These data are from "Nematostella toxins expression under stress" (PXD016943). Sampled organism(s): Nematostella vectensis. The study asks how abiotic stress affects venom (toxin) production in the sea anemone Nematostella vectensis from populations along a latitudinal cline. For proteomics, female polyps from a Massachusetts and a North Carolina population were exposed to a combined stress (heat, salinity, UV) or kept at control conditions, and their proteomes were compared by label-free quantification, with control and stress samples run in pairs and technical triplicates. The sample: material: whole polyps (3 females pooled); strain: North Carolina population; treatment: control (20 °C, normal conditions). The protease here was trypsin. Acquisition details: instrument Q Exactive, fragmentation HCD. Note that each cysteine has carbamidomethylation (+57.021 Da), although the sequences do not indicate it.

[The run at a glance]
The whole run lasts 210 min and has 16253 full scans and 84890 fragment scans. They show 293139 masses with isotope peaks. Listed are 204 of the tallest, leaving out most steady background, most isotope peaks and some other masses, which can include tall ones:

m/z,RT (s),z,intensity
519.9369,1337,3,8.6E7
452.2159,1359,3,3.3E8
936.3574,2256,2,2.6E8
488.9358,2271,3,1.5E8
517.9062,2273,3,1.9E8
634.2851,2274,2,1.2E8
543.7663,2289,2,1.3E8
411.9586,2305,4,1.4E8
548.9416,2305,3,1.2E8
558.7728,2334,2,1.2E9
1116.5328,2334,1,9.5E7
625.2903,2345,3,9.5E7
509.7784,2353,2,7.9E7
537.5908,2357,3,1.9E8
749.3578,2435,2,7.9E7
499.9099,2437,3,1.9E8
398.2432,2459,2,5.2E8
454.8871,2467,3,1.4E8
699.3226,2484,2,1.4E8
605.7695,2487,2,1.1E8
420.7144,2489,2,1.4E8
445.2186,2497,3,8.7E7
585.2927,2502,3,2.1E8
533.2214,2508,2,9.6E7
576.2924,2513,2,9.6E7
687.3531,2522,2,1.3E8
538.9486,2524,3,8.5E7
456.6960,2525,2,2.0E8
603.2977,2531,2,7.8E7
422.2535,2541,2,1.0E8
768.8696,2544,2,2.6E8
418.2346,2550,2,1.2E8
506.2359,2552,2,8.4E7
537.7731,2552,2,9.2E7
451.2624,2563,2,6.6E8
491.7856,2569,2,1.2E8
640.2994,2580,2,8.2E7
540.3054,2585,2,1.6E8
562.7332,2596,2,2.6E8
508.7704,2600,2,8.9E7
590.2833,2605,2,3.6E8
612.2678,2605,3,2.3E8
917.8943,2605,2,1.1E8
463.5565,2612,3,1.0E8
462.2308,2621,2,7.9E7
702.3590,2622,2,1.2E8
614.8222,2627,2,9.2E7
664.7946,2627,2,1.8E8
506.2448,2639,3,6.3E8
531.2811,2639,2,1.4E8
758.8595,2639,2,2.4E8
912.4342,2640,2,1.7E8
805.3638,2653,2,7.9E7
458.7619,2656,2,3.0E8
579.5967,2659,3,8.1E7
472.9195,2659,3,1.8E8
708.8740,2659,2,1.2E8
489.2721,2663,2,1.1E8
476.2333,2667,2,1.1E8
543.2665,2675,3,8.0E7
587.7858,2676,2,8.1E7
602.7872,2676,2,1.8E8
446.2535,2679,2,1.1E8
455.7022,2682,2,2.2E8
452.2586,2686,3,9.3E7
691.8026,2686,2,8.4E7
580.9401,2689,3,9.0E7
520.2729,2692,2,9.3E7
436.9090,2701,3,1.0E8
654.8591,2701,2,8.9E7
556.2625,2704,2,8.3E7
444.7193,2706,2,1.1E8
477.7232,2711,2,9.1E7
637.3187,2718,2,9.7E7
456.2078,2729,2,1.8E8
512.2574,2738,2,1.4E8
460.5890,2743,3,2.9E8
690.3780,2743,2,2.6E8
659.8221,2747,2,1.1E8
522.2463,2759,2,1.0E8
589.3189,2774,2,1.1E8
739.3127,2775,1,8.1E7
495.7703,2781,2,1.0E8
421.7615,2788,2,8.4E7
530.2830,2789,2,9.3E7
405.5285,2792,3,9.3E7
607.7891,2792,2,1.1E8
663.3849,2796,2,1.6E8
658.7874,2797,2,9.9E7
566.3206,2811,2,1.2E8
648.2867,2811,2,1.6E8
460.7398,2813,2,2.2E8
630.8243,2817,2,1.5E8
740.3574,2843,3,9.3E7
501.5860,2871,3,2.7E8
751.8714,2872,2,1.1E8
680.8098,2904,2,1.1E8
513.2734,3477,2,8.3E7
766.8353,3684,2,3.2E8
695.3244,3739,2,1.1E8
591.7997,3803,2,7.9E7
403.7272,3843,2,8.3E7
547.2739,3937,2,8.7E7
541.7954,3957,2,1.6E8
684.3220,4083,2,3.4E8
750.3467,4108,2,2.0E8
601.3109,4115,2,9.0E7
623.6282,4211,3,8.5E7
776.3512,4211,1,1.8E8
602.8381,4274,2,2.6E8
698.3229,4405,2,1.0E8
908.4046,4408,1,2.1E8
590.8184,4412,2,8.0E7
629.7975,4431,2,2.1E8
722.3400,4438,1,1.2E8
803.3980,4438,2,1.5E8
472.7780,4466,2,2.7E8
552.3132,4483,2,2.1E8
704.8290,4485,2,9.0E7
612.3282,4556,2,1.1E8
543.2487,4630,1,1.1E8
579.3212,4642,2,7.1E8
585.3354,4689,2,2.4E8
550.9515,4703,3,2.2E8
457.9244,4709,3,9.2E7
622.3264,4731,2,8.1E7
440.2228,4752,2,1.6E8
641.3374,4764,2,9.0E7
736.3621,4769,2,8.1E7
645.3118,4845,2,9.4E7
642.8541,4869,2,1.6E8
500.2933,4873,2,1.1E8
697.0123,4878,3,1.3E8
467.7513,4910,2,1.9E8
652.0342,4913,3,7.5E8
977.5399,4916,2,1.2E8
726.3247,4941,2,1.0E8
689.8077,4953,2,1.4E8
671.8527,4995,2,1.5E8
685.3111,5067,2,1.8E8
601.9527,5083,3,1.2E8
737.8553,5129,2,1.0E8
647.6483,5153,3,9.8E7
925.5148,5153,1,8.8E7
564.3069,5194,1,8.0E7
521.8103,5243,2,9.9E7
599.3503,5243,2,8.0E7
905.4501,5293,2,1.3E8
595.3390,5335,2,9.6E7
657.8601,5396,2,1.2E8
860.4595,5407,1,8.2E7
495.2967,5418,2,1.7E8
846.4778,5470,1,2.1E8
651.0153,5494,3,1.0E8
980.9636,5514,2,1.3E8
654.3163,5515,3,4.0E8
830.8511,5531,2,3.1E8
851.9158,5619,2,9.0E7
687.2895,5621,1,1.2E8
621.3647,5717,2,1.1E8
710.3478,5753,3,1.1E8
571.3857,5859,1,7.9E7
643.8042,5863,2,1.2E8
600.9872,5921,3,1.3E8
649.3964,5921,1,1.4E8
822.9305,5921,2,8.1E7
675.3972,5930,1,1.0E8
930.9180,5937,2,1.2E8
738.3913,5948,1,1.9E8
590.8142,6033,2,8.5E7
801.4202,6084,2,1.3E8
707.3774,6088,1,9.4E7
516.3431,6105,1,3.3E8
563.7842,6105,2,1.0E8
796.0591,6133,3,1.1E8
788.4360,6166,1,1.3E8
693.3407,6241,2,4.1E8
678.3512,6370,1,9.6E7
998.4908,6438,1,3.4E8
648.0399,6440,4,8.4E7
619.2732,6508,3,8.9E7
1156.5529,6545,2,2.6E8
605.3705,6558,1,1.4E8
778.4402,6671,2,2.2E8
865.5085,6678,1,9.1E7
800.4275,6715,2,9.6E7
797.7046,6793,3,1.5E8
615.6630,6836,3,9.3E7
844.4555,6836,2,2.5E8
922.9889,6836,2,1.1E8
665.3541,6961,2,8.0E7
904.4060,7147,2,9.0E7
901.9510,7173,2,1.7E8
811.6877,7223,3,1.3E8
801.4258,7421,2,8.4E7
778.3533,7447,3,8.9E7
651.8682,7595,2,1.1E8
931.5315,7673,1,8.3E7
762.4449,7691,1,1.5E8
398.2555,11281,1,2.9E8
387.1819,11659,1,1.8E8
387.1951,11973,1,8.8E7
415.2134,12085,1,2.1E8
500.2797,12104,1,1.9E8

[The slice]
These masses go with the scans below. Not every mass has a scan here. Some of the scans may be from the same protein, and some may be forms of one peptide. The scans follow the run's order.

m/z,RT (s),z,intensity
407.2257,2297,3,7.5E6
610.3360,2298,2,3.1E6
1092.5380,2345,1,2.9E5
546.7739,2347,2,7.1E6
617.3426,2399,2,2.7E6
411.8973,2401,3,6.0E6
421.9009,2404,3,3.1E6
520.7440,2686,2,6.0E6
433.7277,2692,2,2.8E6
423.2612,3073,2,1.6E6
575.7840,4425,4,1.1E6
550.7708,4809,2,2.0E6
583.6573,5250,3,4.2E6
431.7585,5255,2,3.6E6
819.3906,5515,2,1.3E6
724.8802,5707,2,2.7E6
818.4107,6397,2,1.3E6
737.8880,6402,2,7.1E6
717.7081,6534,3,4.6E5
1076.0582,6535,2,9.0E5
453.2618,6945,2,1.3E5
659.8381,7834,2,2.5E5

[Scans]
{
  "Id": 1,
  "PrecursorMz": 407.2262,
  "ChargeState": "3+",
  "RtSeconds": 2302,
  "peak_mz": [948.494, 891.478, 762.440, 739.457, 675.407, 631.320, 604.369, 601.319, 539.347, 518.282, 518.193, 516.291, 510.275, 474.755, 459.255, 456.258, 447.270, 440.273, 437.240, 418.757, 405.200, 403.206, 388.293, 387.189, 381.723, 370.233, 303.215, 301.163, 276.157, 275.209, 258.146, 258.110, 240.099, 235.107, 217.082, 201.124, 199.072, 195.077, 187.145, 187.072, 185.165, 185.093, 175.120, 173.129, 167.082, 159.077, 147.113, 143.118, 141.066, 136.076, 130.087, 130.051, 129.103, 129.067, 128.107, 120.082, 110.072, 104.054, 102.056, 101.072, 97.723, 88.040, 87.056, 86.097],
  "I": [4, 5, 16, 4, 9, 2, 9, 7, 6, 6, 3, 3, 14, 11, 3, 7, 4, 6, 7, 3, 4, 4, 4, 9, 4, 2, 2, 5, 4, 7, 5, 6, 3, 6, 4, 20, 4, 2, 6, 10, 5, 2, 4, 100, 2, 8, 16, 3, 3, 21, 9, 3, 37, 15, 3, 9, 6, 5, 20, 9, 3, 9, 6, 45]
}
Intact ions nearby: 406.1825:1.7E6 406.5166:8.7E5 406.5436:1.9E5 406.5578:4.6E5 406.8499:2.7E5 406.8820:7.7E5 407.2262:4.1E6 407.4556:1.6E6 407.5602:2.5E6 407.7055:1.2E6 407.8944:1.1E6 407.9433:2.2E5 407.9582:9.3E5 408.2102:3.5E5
Best candidate: SLAGESASELKK [confident, 99%]
Source protein: C-factor (NEMVEDRAFT_v1g139364, A7SZQ6)
Matched peaks:
- immonium L/I, 86.10
- internal-AG-CO, 101.07
- immonium E, 102.06
- internal-AG, 129.07
- y_1-H2O, 129.10
- y_1-NH3, 130.09
- internal-SA-H2O, 141.07
- y_1, 147.11
- internal-SA, 159.08
- a_2, 173.13
- internal-GE, 187.07
- internal-ES-H2O, 199.07
- b_2, 201.12
- internal-ES, 217.08
- internal-AGE-H2O, 240.10
- internal-AGE, 258.11
- y_2, 275.21
- y_7++, 381.72
- y_3, 388.29
- y_8-H2O++, 437.24
- y_9++, 474.76
- y_10++, 510.28
- y_5, 604.37
- y_6, 675.41
- y_7, 762.44
- y_8, 891.48

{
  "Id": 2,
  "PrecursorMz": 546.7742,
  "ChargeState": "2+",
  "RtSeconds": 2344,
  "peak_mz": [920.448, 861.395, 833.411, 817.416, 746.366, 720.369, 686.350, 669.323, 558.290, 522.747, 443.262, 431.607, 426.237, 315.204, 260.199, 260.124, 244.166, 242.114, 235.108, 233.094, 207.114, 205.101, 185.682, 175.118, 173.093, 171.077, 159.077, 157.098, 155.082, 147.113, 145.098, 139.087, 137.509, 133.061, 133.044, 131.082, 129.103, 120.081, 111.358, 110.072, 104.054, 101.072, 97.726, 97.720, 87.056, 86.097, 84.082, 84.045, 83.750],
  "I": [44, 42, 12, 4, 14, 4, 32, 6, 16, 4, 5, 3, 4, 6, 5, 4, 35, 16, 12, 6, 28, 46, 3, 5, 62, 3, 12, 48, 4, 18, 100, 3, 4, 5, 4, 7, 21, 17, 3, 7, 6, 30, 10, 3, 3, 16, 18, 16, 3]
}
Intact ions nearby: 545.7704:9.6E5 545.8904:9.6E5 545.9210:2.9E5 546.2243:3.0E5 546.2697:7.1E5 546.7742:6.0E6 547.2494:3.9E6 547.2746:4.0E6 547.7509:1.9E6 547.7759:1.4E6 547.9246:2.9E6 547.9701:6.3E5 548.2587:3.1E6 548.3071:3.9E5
Best candidate: TASFQDQAPK [confident, 99%]
Source protein: C-factor (NEMVEDRAFT_v1g139364, A7SZQ6)
Matched peaks:
- immonium Q-NH3, 84.05
- immonium K-NH3, 84.08
- immonium Q, 101.07
- immonium F, 120.08
- y_1-H2O, 129.10
- internal-AS-CO, 131.08
- a_2, 145.10
- y_1, 147.11
- b_2-H2O, 155.08
- internal-AS, 159.08
- b_2, 173.09
- internal-SF-CO, 207.11
- internal-SF, 235.11
- b_3-H2O, 242.11
- y_2, 244.17
- b_3, 260.12
- y_3, 315.20
- y_4-NH3, 426.24
- y_4, 443.26
- y_5, 558.29
- y_6-NH3, 669.32
- y_6, 686.35
- y_7, 833.41
- y_8, 920.45

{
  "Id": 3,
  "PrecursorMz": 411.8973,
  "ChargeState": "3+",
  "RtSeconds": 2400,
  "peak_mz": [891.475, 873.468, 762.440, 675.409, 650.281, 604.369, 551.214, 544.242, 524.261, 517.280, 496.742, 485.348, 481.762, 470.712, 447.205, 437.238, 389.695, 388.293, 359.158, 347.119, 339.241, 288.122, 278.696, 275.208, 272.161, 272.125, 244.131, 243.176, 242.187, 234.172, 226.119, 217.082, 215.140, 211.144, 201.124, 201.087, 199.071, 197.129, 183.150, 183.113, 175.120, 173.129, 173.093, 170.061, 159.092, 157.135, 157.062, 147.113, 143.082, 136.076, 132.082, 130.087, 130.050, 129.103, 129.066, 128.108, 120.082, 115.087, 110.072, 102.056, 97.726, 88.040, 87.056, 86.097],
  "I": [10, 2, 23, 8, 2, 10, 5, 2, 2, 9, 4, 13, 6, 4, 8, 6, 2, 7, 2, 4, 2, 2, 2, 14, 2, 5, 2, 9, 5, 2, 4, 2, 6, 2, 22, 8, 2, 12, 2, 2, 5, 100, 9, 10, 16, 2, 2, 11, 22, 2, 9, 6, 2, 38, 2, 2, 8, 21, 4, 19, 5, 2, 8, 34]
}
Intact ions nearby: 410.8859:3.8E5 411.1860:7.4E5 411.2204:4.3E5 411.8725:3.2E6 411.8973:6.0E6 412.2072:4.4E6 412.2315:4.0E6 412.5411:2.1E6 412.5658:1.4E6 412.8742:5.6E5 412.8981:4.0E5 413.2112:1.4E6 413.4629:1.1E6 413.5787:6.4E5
Best candidate: SLAAESASELKK [confident, 99%]
Source protein: a variant or close relative of C-factor (NEMVEDRAFT_v1g139364, A7SZQ6)
Matched peaks:
- immonium L/I, 86.10
- immonium E, 102.06
- internal-AA-CO, 115.09
- y_1-H2O, 129.10
- y_1-NH3, 130.09
- internal-AA, 143.08
- y_1, 147.11
- internal-AE-CO, 173.09
- a_2, 173.13
- b_2-H2O, 183.11
- internal-ES-H2O, 199.07
- internal-AE, 201.09
- b_2, 201.12
- internal-ES, 217.08
- internal-LK, 242.19
- internal-AAE, 272.13
- b_3, 272.16
- y_2, 275.21
- internal-AES, 288.12
- internal-AAES, 359.16
- y_3, 388.29
- y_8-H2O++, 437.24
- y_9++, 481.76
- y_10++, 517.28
- y_5, 604.37
- y_6, 675.41
- y_7, 762.44
- y_8-H2O, 873.47
- y_8, 891.48

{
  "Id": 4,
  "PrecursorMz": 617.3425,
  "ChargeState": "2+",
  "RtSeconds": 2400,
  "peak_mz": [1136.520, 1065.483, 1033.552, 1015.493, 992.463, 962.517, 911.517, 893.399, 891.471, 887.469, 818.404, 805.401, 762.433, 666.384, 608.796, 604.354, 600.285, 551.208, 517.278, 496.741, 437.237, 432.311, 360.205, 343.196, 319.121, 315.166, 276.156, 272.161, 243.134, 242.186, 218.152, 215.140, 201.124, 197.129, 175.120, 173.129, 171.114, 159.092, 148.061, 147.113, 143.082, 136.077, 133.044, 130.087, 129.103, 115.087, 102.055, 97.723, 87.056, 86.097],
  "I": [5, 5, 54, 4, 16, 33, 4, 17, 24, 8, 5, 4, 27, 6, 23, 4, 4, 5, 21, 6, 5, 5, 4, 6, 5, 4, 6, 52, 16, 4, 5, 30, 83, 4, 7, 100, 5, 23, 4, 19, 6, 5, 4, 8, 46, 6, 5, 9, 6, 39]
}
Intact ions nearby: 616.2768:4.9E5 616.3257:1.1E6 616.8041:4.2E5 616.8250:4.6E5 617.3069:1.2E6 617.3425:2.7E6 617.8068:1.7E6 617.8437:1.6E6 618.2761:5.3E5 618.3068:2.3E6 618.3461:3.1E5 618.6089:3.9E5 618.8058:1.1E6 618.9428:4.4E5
Same neutral mass as scan 3, in a different charge state and at about the same time. Shared peaks include that scan's b_2, b_3, y_1, y_7, y_8 and y_10++.
Best candidate: SLAAESASELKK [fairly confident, 90%]
Source protein: a variant or close relative of C-factor (NEMVEDRAFT_v1g139364, A7SZQ6)
Matched peaks:
- immonium L/I, 86.10
- immonium E, 102.06
- internal-AA-CO, 115.09
- y_1-H2O, 129.10
- y_1-NH3, 130.09
- internal-AA, 143.08
- y_1, 147.11
- a_2, 173.13
- b_2, 201.12
- internal-EL-CO, 215.14
- internal-LK, 242.19
- internal-EL, 243.13
- b_3, 272.16
- b_4, 343.20
- y_8-H2O++, 437.24
- y_10++, 517.28
- y_7, 762.43
- y_8, 891.47
- y_9, 962.52
- y_10, 1033.55

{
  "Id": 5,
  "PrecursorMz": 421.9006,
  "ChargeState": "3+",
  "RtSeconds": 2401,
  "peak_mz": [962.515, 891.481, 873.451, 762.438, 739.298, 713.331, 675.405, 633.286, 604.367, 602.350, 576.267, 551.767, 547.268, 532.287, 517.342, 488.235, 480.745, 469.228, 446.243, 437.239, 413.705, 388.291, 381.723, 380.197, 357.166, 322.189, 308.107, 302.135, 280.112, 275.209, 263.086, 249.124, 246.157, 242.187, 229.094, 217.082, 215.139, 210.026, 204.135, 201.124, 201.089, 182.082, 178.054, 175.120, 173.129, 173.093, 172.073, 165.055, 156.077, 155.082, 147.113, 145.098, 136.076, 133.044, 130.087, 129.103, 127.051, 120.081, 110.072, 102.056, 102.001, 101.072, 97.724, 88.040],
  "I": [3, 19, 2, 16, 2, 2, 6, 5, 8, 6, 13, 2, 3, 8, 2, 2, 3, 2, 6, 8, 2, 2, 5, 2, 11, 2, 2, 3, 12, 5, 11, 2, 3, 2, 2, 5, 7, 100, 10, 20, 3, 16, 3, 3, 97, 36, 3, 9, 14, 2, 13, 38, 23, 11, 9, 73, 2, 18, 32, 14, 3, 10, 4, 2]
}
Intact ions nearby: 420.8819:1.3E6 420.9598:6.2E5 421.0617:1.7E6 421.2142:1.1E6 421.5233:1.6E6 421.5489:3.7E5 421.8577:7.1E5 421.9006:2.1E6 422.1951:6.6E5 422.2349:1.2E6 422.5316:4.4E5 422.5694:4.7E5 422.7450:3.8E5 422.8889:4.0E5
Best candidate: SLTAESASELKK [confident, 99%]
Source protein: a variant or close relative of C-factor (NEMVEDRAFT_v1g139364, A7SZQ6)
Matched peaks:
- immonium E, 102.06
- y_1-H2O, 129.10
- y_1-NH3, 130.09
- y_1, 147.11
- a_2, 173.13
- b_2, 201.12
- y_2, 275.21
- internal-TAE, 302.14
- y_7++, 381.72
- y_3, 388.29
- y_8-H2O++, 437.24
- y_8++, 446.24
- y_10++, 532.29
- y_5, 604.37
- y_6, 675.41
- y_7, 762.44
- y_8, 891.48
- y_9, 962.52

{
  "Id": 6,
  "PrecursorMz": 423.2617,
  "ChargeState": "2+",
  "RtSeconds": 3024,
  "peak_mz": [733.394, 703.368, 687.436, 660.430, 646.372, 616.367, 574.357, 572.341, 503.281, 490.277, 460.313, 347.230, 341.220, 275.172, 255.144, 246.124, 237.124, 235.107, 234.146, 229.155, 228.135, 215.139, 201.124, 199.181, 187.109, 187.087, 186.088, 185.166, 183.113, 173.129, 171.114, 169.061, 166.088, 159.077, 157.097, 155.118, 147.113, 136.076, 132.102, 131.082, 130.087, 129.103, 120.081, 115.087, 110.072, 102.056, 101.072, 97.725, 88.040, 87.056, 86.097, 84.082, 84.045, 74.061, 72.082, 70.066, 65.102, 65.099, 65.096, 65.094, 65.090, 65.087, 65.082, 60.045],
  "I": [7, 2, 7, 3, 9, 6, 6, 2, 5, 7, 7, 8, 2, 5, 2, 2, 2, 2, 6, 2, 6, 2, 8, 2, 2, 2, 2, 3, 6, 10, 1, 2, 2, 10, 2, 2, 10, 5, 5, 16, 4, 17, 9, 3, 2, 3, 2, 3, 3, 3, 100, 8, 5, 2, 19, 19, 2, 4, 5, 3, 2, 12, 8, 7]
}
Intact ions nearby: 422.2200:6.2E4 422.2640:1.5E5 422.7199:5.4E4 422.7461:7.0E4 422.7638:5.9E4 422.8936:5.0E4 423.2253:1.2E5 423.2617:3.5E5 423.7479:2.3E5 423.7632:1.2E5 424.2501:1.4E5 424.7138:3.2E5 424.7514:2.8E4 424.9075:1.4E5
Best candidate: SALNIISK [confident, 99%]
Source protein: a variant or close relative of C-factor (NEMVEDRAFT_v1g139364, A7SZQ6)
Matched peaks:
- a_1, 60.05
- immonium K-NH3, 84.08
- immonium L/I, 86.10
- immonium N, 87.06
- y_1-H2O, 129.10
- y_1-NH3, 130.09
- a_2, 131.08
- y_1, 147.11
- b_2, 159.08
- internal-IS-CO, 173.13
- internal-IS-H2O, 183.11
- internal-IS, 201.12
- internal-LN, 228.14
- y_2, 234.15
- internal-LNI, 341.22
- y_3, 347.23
- y_4, 460.31
- y_5, 574.36
- y_6, 687.44

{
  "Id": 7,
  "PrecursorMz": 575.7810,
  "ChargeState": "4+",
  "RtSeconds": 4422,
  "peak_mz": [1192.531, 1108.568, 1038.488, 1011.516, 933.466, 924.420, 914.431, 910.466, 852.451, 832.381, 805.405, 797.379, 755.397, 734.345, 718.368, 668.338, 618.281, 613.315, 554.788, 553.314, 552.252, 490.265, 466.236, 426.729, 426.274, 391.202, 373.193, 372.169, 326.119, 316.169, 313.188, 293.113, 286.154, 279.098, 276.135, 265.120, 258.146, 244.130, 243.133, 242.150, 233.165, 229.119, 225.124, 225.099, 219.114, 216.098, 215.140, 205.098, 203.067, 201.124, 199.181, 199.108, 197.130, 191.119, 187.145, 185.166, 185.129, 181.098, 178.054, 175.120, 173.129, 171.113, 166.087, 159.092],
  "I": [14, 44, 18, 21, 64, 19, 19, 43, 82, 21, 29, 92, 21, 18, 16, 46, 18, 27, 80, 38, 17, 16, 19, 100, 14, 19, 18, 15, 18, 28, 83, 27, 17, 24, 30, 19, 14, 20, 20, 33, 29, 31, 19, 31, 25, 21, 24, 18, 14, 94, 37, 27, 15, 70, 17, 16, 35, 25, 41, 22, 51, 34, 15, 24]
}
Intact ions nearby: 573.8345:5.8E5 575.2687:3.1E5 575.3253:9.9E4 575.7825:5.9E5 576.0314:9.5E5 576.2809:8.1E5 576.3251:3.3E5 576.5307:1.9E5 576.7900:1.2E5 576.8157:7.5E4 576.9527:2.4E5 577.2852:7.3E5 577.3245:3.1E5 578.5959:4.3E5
Best candidate: IQSHFVSDYDPTIEDSYRK [confident, 99%]
Source protein: Small monomeric GTPase (NEMVEDRAFT_v1g187679, A7SAS1)
Matched peaks:
- b_2-NH3, 225.12
- b_2, 242.15
- internal-SHF, 372.17
- b_7-H2O++, 391.20
- b_4, 466.24
- y_4, 553.31
- y_9++, 554.79
- b_5, 613.32
- y_5, 668.34
- y_6, 797.38
- y_7, 910.47
- b_8, 914.43
- y_8, 1011.52
- y_9, 1108.57
- b_10, 1192.53

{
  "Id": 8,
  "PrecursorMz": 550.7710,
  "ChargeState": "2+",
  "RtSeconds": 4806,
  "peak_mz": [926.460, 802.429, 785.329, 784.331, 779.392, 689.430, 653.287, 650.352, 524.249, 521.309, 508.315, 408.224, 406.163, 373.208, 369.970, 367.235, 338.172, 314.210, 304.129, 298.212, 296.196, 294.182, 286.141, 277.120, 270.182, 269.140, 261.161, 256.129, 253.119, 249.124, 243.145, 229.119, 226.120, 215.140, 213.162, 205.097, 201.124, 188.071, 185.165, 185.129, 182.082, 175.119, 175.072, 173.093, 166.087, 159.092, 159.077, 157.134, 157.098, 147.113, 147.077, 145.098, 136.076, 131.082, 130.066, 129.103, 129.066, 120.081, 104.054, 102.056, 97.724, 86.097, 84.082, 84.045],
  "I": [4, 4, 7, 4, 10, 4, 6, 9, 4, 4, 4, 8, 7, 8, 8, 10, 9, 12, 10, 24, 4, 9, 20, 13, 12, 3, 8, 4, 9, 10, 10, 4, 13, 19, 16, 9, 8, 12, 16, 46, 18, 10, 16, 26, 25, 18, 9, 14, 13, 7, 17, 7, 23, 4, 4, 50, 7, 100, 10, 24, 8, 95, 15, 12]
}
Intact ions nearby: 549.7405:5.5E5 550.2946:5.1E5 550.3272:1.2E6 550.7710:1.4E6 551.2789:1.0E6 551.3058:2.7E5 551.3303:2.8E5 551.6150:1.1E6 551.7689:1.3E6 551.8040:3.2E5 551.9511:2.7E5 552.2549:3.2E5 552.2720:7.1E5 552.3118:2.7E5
Best candidate: SSFEEINKF [confident, 98%]
Source protein: Small monomeric GTPase (NEMVEDRAFT_v1g187679, A7SAS1)
Matched peaks:
- immonium E-H2O, 84.05
- immonium K-NH3, 84.08
- immonium L/I, 86.10
- immonium E, 102.06
- immonium F, 120.08
- a_2, 147.08
- y_1, 166.09
- b_2, 175.07
- y_4++, 261.16
- y_2, 294.18
- b_3-H2O, 304.13
- internal-FEE, 406.16
- y_3, 408.22
- y_4, 521.31
- y_5, 650.35
- y_6, 779.39
- y_7, 926.46

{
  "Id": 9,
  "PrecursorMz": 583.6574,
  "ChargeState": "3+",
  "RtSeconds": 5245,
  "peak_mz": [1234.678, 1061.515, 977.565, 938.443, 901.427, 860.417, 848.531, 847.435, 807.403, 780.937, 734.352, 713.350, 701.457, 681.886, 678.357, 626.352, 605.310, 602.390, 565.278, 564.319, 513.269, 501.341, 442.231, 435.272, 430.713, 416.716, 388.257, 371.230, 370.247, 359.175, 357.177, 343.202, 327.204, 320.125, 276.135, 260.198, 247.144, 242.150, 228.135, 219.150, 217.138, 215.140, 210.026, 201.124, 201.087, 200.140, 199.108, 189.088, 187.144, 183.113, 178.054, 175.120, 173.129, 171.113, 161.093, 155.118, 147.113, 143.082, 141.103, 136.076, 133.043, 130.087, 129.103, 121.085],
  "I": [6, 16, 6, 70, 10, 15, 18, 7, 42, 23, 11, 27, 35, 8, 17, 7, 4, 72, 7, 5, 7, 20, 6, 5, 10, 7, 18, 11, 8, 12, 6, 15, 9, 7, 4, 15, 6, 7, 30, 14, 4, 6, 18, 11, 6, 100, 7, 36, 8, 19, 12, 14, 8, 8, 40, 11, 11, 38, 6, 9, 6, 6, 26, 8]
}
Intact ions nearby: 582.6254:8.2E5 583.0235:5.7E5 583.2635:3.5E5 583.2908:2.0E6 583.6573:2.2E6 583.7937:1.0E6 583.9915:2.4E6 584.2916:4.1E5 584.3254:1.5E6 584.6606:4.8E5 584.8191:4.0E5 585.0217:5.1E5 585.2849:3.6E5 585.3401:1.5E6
Best candidate: unknown

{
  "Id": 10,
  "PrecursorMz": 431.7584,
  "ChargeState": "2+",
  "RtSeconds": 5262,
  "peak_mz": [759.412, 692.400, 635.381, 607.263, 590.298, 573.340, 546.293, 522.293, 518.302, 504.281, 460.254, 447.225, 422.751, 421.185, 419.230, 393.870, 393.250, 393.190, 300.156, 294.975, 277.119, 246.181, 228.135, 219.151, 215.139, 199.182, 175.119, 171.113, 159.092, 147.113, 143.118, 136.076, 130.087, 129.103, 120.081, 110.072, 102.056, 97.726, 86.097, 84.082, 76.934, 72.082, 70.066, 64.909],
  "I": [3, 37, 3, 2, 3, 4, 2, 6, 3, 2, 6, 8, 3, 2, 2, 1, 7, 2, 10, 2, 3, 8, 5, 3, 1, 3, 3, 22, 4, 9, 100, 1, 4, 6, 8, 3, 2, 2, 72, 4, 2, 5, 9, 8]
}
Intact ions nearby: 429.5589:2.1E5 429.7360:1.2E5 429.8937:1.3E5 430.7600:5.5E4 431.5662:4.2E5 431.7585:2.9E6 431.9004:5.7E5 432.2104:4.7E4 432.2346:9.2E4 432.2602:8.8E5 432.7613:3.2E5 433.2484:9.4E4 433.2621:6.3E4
Best candidate: GLGLEFVK [tentative, 50%]; or GIGLEFVK [tentative, 50%]
Source protein: C-factor (NEMVEDRAFT_v1g139364, A7SZQ6)
Matched peaks for the first candidate:
- immonium V, 72.08
- immonium K-NH3, 84.08
- immonium L/I, 86.10
- immonium E, 102.06
- immonium F, 120.08
- y_1-H2O, 129.10
- y_1-NH3, 130.09
- a_2, 143.12
- y_1, 147.11
- b_2, 171.11
- b_3, 228.14
- y_2, 246.18
- internal-EF, 277.12
- internal-GLE, 300.16
- y_3, 393.25
- precursor-H2O++, 422.75
- internal-GLEF, 447.23
- y_4-H2O, 504.28
- y_4, 522.29
- y_5, 635.38
- y_6, 692.40

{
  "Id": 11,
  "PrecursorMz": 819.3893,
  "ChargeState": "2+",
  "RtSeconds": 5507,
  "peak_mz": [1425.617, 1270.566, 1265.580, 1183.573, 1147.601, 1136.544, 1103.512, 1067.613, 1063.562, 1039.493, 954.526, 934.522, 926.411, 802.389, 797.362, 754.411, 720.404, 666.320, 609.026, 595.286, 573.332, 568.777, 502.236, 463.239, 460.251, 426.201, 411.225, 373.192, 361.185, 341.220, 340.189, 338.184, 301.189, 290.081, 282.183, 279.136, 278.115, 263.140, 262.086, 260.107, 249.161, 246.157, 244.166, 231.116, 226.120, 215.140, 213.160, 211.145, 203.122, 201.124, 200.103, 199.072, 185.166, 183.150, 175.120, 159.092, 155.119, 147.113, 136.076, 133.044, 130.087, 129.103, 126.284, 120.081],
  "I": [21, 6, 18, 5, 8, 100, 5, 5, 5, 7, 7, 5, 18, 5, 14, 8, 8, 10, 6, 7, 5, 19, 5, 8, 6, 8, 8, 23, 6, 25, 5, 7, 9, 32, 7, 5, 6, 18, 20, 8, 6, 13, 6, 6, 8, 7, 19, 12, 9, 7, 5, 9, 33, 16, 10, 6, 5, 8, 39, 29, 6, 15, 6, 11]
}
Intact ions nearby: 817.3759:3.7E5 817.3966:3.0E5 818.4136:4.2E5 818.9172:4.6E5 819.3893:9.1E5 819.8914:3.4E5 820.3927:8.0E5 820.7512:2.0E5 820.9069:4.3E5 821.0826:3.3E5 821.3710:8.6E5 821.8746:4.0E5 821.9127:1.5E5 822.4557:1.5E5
Best candidate: LVCEPIEMAQEYR [confident, 99%]
Source protein: NADH dehydrogenase [ubiquinone] iron-sulfur protein 3, mitochondrial (NEMVEDRAFT_v1g25207, A7SGV0)
Matched peaks:
- immonium C(cam), 133.04
- immonium Y, 136.08
- y_1, 175.12
- internal-PI-CO, 183.15
- a_2, 185.17
- internal-AQ, 200.10
- internal-PI, 211.15
- b_2, 213.16
- internal-VC, 260.11
- internal-CE-CO, 262.09
- internal-CE, 290.08
- y_2, 338.18
- internal-EPI, 340.19
- b_3, 373.19
- b_4, 502.24
- y_9++, 568.78
- y_4, 595.29
- y_5, 666.32
- y_6, 797.36
- y_7, 926.41
- y_8, 1039.49
- y_9, 1136.54
- y_10, 1265.58
- y_11, 1425.62

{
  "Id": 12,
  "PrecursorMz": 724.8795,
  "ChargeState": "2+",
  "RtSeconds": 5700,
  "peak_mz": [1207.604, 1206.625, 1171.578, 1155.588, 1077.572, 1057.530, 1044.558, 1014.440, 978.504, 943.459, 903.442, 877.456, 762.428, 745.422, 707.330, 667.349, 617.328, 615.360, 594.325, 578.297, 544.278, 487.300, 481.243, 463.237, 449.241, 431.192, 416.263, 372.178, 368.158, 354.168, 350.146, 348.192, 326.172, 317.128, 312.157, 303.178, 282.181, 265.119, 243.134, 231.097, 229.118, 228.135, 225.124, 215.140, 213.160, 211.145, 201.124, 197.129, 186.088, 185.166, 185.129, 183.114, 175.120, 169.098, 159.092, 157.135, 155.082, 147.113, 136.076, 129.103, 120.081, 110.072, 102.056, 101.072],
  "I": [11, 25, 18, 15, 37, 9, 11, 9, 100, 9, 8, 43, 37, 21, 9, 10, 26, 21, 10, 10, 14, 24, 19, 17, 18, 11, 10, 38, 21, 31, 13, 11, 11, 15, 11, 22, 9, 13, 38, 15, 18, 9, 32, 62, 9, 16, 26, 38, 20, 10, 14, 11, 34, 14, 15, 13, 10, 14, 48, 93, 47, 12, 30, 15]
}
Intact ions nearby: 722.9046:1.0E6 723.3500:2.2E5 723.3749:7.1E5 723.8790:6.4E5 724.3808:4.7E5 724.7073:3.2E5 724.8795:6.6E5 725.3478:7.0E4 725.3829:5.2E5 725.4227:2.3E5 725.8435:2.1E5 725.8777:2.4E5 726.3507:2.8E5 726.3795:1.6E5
Best candidate: ELEVTDFQAIQR [confident, 99%]
Source protein: C-factor (NEMVEDRAFT_v1g139364, A7SZQ6)
Matched peaks:
- immonium Q, 101.07
- a_1, 102.06
- immonium F, 120.08
- internal-AI-CO, 157.14
- y_1, 175.12
- internal-VT-H2O, 183.11
- internal-AI, 185.13
- internal-VT, 201.12
- a_2, 215.14
- b_2-H2O, 225.12
- internal-EV, 229.12
- b_2, 243.13
- y_2, 303.18
- b_3-H2O, 354.17
- b_3, 372.18
- y_3, 416.26
- y_8-NH3++, 481.24
- y_4, 487.30
- y_5, 615.36
- y_6, 762.43
- y_7, 877.46
- y_8, 978.50
- y_9, 1077.57
- y_10, 1206.63

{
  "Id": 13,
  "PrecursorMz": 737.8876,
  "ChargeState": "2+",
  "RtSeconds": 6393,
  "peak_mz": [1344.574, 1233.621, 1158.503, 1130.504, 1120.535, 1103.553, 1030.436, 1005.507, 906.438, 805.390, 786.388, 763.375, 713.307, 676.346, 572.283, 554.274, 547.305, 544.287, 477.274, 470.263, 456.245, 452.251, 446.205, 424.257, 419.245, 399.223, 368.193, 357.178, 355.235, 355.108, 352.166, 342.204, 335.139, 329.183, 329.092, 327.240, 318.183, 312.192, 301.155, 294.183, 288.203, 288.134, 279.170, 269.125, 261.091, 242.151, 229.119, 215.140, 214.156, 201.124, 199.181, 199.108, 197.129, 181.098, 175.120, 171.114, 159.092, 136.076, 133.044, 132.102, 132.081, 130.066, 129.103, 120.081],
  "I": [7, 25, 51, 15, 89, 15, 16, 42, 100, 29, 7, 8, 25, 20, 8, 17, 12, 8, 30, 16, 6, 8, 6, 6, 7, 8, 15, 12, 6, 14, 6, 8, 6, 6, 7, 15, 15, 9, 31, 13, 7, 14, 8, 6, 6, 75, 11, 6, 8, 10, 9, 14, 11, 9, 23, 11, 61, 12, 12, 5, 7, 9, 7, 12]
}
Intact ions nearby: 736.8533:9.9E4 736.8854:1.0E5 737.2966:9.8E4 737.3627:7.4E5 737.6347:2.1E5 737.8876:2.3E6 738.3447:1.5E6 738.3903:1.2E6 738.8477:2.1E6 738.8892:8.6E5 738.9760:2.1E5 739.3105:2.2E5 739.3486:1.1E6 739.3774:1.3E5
Best candidate: AGLLDVTEEQMIR [confident, 99%]
Source protein: C-factor (NEMVEDRAFT_v1g139364, A7SZQ6)
Matched peaks:
- internal-GL, 171.11
- y_1, 175.12
- internal-VT, 201.12
- a_3, 214.16
- internal-LD, 229.12
- b_3, 242.15
- y_2, 288.20
- a_4, 327.24
- internal-LLD, 342.20
- b_4, 355.24
- internal-GLLD, 399.22
- y_3, 419.25
- b_5-H2O, 452.25
- b_5, 470.26
- y_4, 547.31
- y_5, 676.35
- y_6, 805.39
- y_7, 906.44
- y_8, 1005.51
- y_9, 1120.54
- y_10, 1233.62

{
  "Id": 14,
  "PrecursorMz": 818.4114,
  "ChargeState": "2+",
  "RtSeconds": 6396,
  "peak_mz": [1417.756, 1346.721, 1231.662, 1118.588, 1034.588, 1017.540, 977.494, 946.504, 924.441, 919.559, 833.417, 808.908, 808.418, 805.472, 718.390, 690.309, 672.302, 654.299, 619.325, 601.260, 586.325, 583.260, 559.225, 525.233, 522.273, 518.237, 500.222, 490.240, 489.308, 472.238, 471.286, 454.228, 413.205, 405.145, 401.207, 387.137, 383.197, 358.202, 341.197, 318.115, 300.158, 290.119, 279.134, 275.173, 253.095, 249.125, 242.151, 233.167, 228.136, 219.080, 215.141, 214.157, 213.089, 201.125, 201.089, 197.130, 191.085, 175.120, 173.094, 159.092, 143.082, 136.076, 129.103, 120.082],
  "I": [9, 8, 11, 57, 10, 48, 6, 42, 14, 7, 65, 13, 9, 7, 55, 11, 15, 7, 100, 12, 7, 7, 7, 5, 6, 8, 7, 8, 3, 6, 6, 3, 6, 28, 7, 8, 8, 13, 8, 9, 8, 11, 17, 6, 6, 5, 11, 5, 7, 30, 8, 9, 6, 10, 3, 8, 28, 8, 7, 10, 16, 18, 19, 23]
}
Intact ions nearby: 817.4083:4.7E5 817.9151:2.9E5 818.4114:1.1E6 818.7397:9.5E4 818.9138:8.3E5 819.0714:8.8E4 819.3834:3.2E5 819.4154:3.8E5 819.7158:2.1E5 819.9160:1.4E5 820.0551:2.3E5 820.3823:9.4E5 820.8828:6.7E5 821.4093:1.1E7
Best candidate: SMADLTAIDVPSRPY [confident, 99%]
Source protein: NADH dehydrogenase [ubiquinone] iron-sulfur protein 3, mitochondrial (NEMVEDRAFT_v1g25207, A7SGV0)
Matched peaks:
- immonium Y, 136.08
- internal-TA, 173.09
- a_2, 191.09
- internal-VP, 197.13
- internal-LT, 215.14
- b_2, 219.08
- y_2, 279.13
- b_3, 290.12
- internal-ADL, 300.16
- internal-MAD, 318.12
- internal-PSR, 341.20
- b_4-H2O, 387.14
- internal-ADLT, 401.21
- b_4, 405.15
- b_5-H2O, 500.22
- b_5, 518.24
- y_4, 522.27
- b_6-H2O, 601.26
- y_5, 619.33
- b_7-H2O, 672.30
- b_7, 690.31
- y_6, 718.39
- y_7, 833.42
- y_8, 946.50
- y_9, 1017.54
- y_10, 1118.59
- y_11, 1231.66
- y_12, 1346.72
- y_13, 1417.76

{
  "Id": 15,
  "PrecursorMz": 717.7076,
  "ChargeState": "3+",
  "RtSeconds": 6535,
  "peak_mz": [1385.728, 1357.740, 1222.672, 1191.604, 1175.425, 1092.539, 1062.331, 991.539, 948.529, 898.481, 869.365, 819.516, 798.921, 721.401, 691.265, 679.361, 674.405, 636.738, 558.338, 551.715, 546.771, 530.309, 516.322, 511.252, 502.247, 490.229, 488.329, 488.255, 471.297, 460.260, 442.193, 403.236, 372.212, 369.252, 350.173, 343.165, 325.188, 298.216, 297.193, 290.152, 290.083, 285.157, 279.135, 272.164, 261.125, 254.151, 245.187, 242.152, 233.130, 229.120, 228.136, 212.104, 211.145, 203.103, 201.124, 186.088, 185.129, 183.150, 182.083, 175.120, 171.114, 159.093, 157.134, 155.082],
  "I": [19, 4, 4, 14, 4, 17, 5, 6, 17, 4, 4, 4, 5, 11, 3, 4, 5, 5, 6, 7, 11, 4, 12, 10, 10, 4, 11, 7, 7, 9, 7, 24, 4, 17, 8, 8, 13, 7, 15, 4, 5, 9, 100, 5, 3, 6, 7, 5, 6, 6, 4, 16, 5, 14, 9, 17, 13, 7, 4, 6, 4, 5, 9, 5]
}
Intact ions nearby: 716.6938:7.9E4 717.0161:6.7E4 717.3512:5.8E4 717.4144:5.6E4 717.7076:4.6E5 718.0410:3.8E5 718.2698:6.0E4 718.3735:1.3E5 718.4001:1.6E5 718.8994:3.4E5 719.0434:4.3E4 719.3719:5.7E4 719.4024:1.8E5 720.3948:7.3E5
Best candidate: IASIQDNRPGGLYPGGLYPY [fairly confident, 90%]
Source protein: C-factor (NEMVEDRAFT_v1g139364, A7SZQ6)
Matched peaks:
- a_2, 157.13
- y_1, 182.08
- b_2, 185.13
- internal-PGG, 212.10
- internal-GGL, 228.14
- b_3-H2O, 254.15
- y_2-H2O, 261.13
- b_3, 272.16
- y_2, 279.14
- internal-PGGL, 325.19
- y_3, 442.19
- internal-PGGLY, 488.26
- b_11-NH3++, 546.77
- b_16++, 798.92
- b_8, 898.48
- b_11-NH3, 1092.54
- b_12, 1222.67
- a_13, 1357.74
- b_13, 1385.73

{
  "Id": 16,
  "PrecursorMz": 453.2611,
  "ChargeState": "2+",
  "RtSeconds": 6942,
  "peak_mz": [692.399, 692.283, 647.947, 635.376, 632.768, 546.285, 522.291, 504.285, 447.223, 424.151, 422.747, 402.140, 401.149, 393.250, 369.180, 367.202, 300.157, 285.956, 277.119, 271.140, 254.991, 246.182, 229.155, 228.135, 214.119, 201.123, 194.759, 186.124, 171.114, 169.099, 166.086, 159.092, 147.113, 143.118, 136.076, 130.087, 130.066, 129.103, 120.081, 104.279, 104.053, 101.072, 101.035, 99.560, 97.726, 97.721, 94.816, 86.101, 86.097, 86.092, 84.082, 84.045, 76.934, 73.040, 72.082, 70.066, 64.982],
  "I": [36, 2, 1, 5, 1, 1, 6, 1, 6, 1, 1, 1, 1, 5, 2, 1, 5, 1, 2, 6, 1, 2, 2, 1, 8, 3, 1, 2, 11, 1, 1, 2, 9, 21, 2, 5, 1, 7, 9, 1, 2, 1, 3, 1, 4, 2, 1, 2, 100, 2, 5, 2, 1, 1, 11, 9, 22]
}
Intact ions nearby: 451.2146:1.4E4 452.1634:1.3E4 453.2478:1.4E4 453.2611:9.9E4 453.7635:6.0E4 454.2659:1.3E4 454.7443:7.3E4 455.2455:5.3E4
Best candidate: [Carbamyl]-GLGLEFVK [leaning, 70%]; or [Carbamyl]-GIGLEFVK [doubtful, 15%]; or other [doubtful, 15%]
Source protein: C-factor (NEMVEDRAFT_v1g139364, A7SZQ6)
Matched peaks for the first candidate:
- immonium V, 72.08
- a_1, 73.04
- immonium E-H2O, 84.05
- immonium K-NH3, 84.08
- immonium L/I, 86.10
- b_1, 101.04
- immonium F, 120.08
- y_1-H2O, 129.10
- y_1-NH3, 130.09
- internal-LG-CO, 143.12
- y_1, 147.11
- internal-LG, 171.11
- a_2, 186.12
- b_2, 214.12
- y_2-NH3, 229.16
- y_2, 246.18
- b_3, 271.14
- internal-EF, 277.12
- internal-GLE, 300.16
- y_3, 393.25
- internal-GLEF, 447.22
- y_4-H2O, 504.29
- y_4, 522.29
- y_5, 635.38
- y_6, 692.40

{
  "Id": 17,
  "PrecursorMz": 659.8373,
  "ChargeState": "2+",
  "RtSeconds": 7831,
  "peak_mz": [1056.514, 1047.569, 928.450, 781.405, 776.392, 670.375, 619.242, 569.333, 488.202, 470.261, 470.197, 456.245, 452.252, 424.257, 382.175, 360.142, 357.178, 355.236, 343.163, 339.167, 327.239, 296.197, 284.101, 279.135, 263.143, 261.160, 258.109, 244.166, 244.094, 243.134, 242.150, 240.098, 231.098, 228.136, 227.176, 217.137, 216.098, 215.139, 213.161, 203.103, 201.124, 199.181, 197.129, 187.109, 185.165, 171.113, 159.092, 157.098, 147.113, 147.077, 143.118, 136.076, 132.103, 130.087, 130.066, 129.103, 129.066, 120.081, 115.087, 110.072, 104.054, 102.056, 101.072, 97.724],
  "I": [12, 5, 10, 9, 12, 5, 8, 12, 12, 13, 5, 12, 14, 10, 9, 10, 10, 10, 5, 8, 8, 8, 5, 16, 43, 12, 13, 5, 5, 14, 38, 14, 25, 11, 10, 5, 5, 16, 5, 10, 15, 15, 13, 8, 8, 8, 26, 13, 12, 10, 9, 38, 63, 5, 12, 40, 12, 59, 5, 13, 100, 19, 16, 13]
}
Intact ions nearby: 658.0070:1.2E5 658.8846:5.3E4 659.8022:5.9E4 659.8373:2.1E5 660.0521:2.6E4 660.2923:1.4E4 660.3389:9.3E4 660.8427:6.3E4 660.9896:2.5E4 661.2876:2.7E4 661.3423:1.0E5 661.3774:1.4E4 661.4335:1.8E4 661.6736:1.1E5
Against scan 13, this peptide measures about 156.10 Da lighter. Shared peaks include that scan's b_3, b_4 and b_5. Shifted by that mass: that scan's y_2 to 132.10 (y_1 here), y_3 to 263.14 (y_2 here).
Best candidate: AGLLDVTEEQMI [confident, 99%]
Source protein: C-factor (NEMVEDRAFT_v1g139364, A7SZQ6)
Matched peaks:
- a_2, 101.07
- immonium E, 102.06
- immonium M, 104.05
- b_2, 129.07
- y_1, 132.10
- b_3, 242.15
- y_2, 263.14
- a_4, 327.24
- b_4, 355.24
- internal-TEE, 360.14
- b_5-H2O, 452.25
- b_5, 470.26
- internal-TEEQ, 488.20
- b_6, 569.33
- b_7, 670.38
- b_8-H2O, 781.41
- b_9, 928.45
- b_10, 1056.51

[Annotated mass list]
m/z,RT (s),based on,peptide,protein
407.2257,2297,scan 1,SLAGESASELKK,C-factor (A7SZQ6)
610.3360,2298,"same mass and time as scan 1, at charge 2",SLAGESASELKK,C-factor (A7SZQ6)
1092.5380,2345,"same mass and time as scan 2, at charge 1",TASFQDQAPK,C-factor (A7SZQ6)
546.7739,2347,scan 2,TASFQDQAPK,C-factor (A7SZQ6)
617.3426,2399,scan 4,SLAAESASELKK,a variant or close relative of C-factor (A7SZQ6)
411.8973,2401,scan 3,SLAAESASELKK,a variant or close relative of C-factor (A7SZQ6)
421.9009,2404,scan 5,SLTAESASELKK,a variant or close relative of C-factor (A7SZQ6)
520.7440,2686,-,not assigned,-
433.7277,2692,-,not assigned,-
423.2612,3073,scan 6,SALNIISK,a variant or close relative of C-factor (A7SZQ6)
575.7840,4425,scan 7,IQSHFVSDYDPTIEDSYRK,Small monomeric GTPase (A7SAS1)
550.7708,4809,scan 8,SSFEEINKF,Small monomeric GTPase (A7SAS1)
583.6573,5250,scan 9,not assigned,-
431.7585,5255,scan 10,GLGLEFVK (I or L uncertain),C-factor (A7SZQ6)
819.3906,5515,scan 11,LVCEPIEMAQEYR,"NADH dehydrogenase [ubiquinone] iron-sulfur protein 3, mitochondrial (A7SGV0)"
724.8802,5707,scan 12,ELEVTDFQAIQR,C-factor (A7SZQ6)
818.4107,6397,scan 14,SMADLTAIDVPSRPY,"NADH dehydrogenase [ubiquinone] iron-sulfur protein 3, mitochondrial (A7SGV0)"
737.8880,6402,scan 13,AGLLDVTEEQMIR,C-factor (A7SZQ6)
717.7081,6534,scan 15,IASIQDNRPGGLYPGGLYPY,C-factor (A7SZQ6)
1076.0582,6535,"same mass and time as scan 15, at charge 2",IASIQDNRPGGLYPGGLYPY,C-factor (A7SZQ6)
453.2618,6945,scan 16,[Carbamyl]-GLGLEFVK (I or L uncertain),C-factor (A7SZQ6)
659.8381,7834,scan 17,AGLLDVTEEQMI,C-factor (A7SZQ6)

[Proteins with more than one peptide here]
- Scans 1, 2, 3, 4, 5, 6, 10, 12, 13, 15, 16 and 17: 10 peptides of C-factor (NEMVEDRAFT_v1g139364, A7SZQ6) or of its close relatives.
- Scans 7 and 8: 2 peptides of Small monomeric GTPase (NEMVEDRAFT_v1g187679, A7SAS1). These scans cover residues 32-50 and 96-104 of its 195 residues.
- Scans 11 and 14: 2 peptides of NADH dehydrogenase [ubiquinone] iron-sulfur protein 3, mitochondrial (NEMVEDRAFT_v1g25207, A7SGV0). These scans cover residues 53-67 and 162-174 of its 193 residues.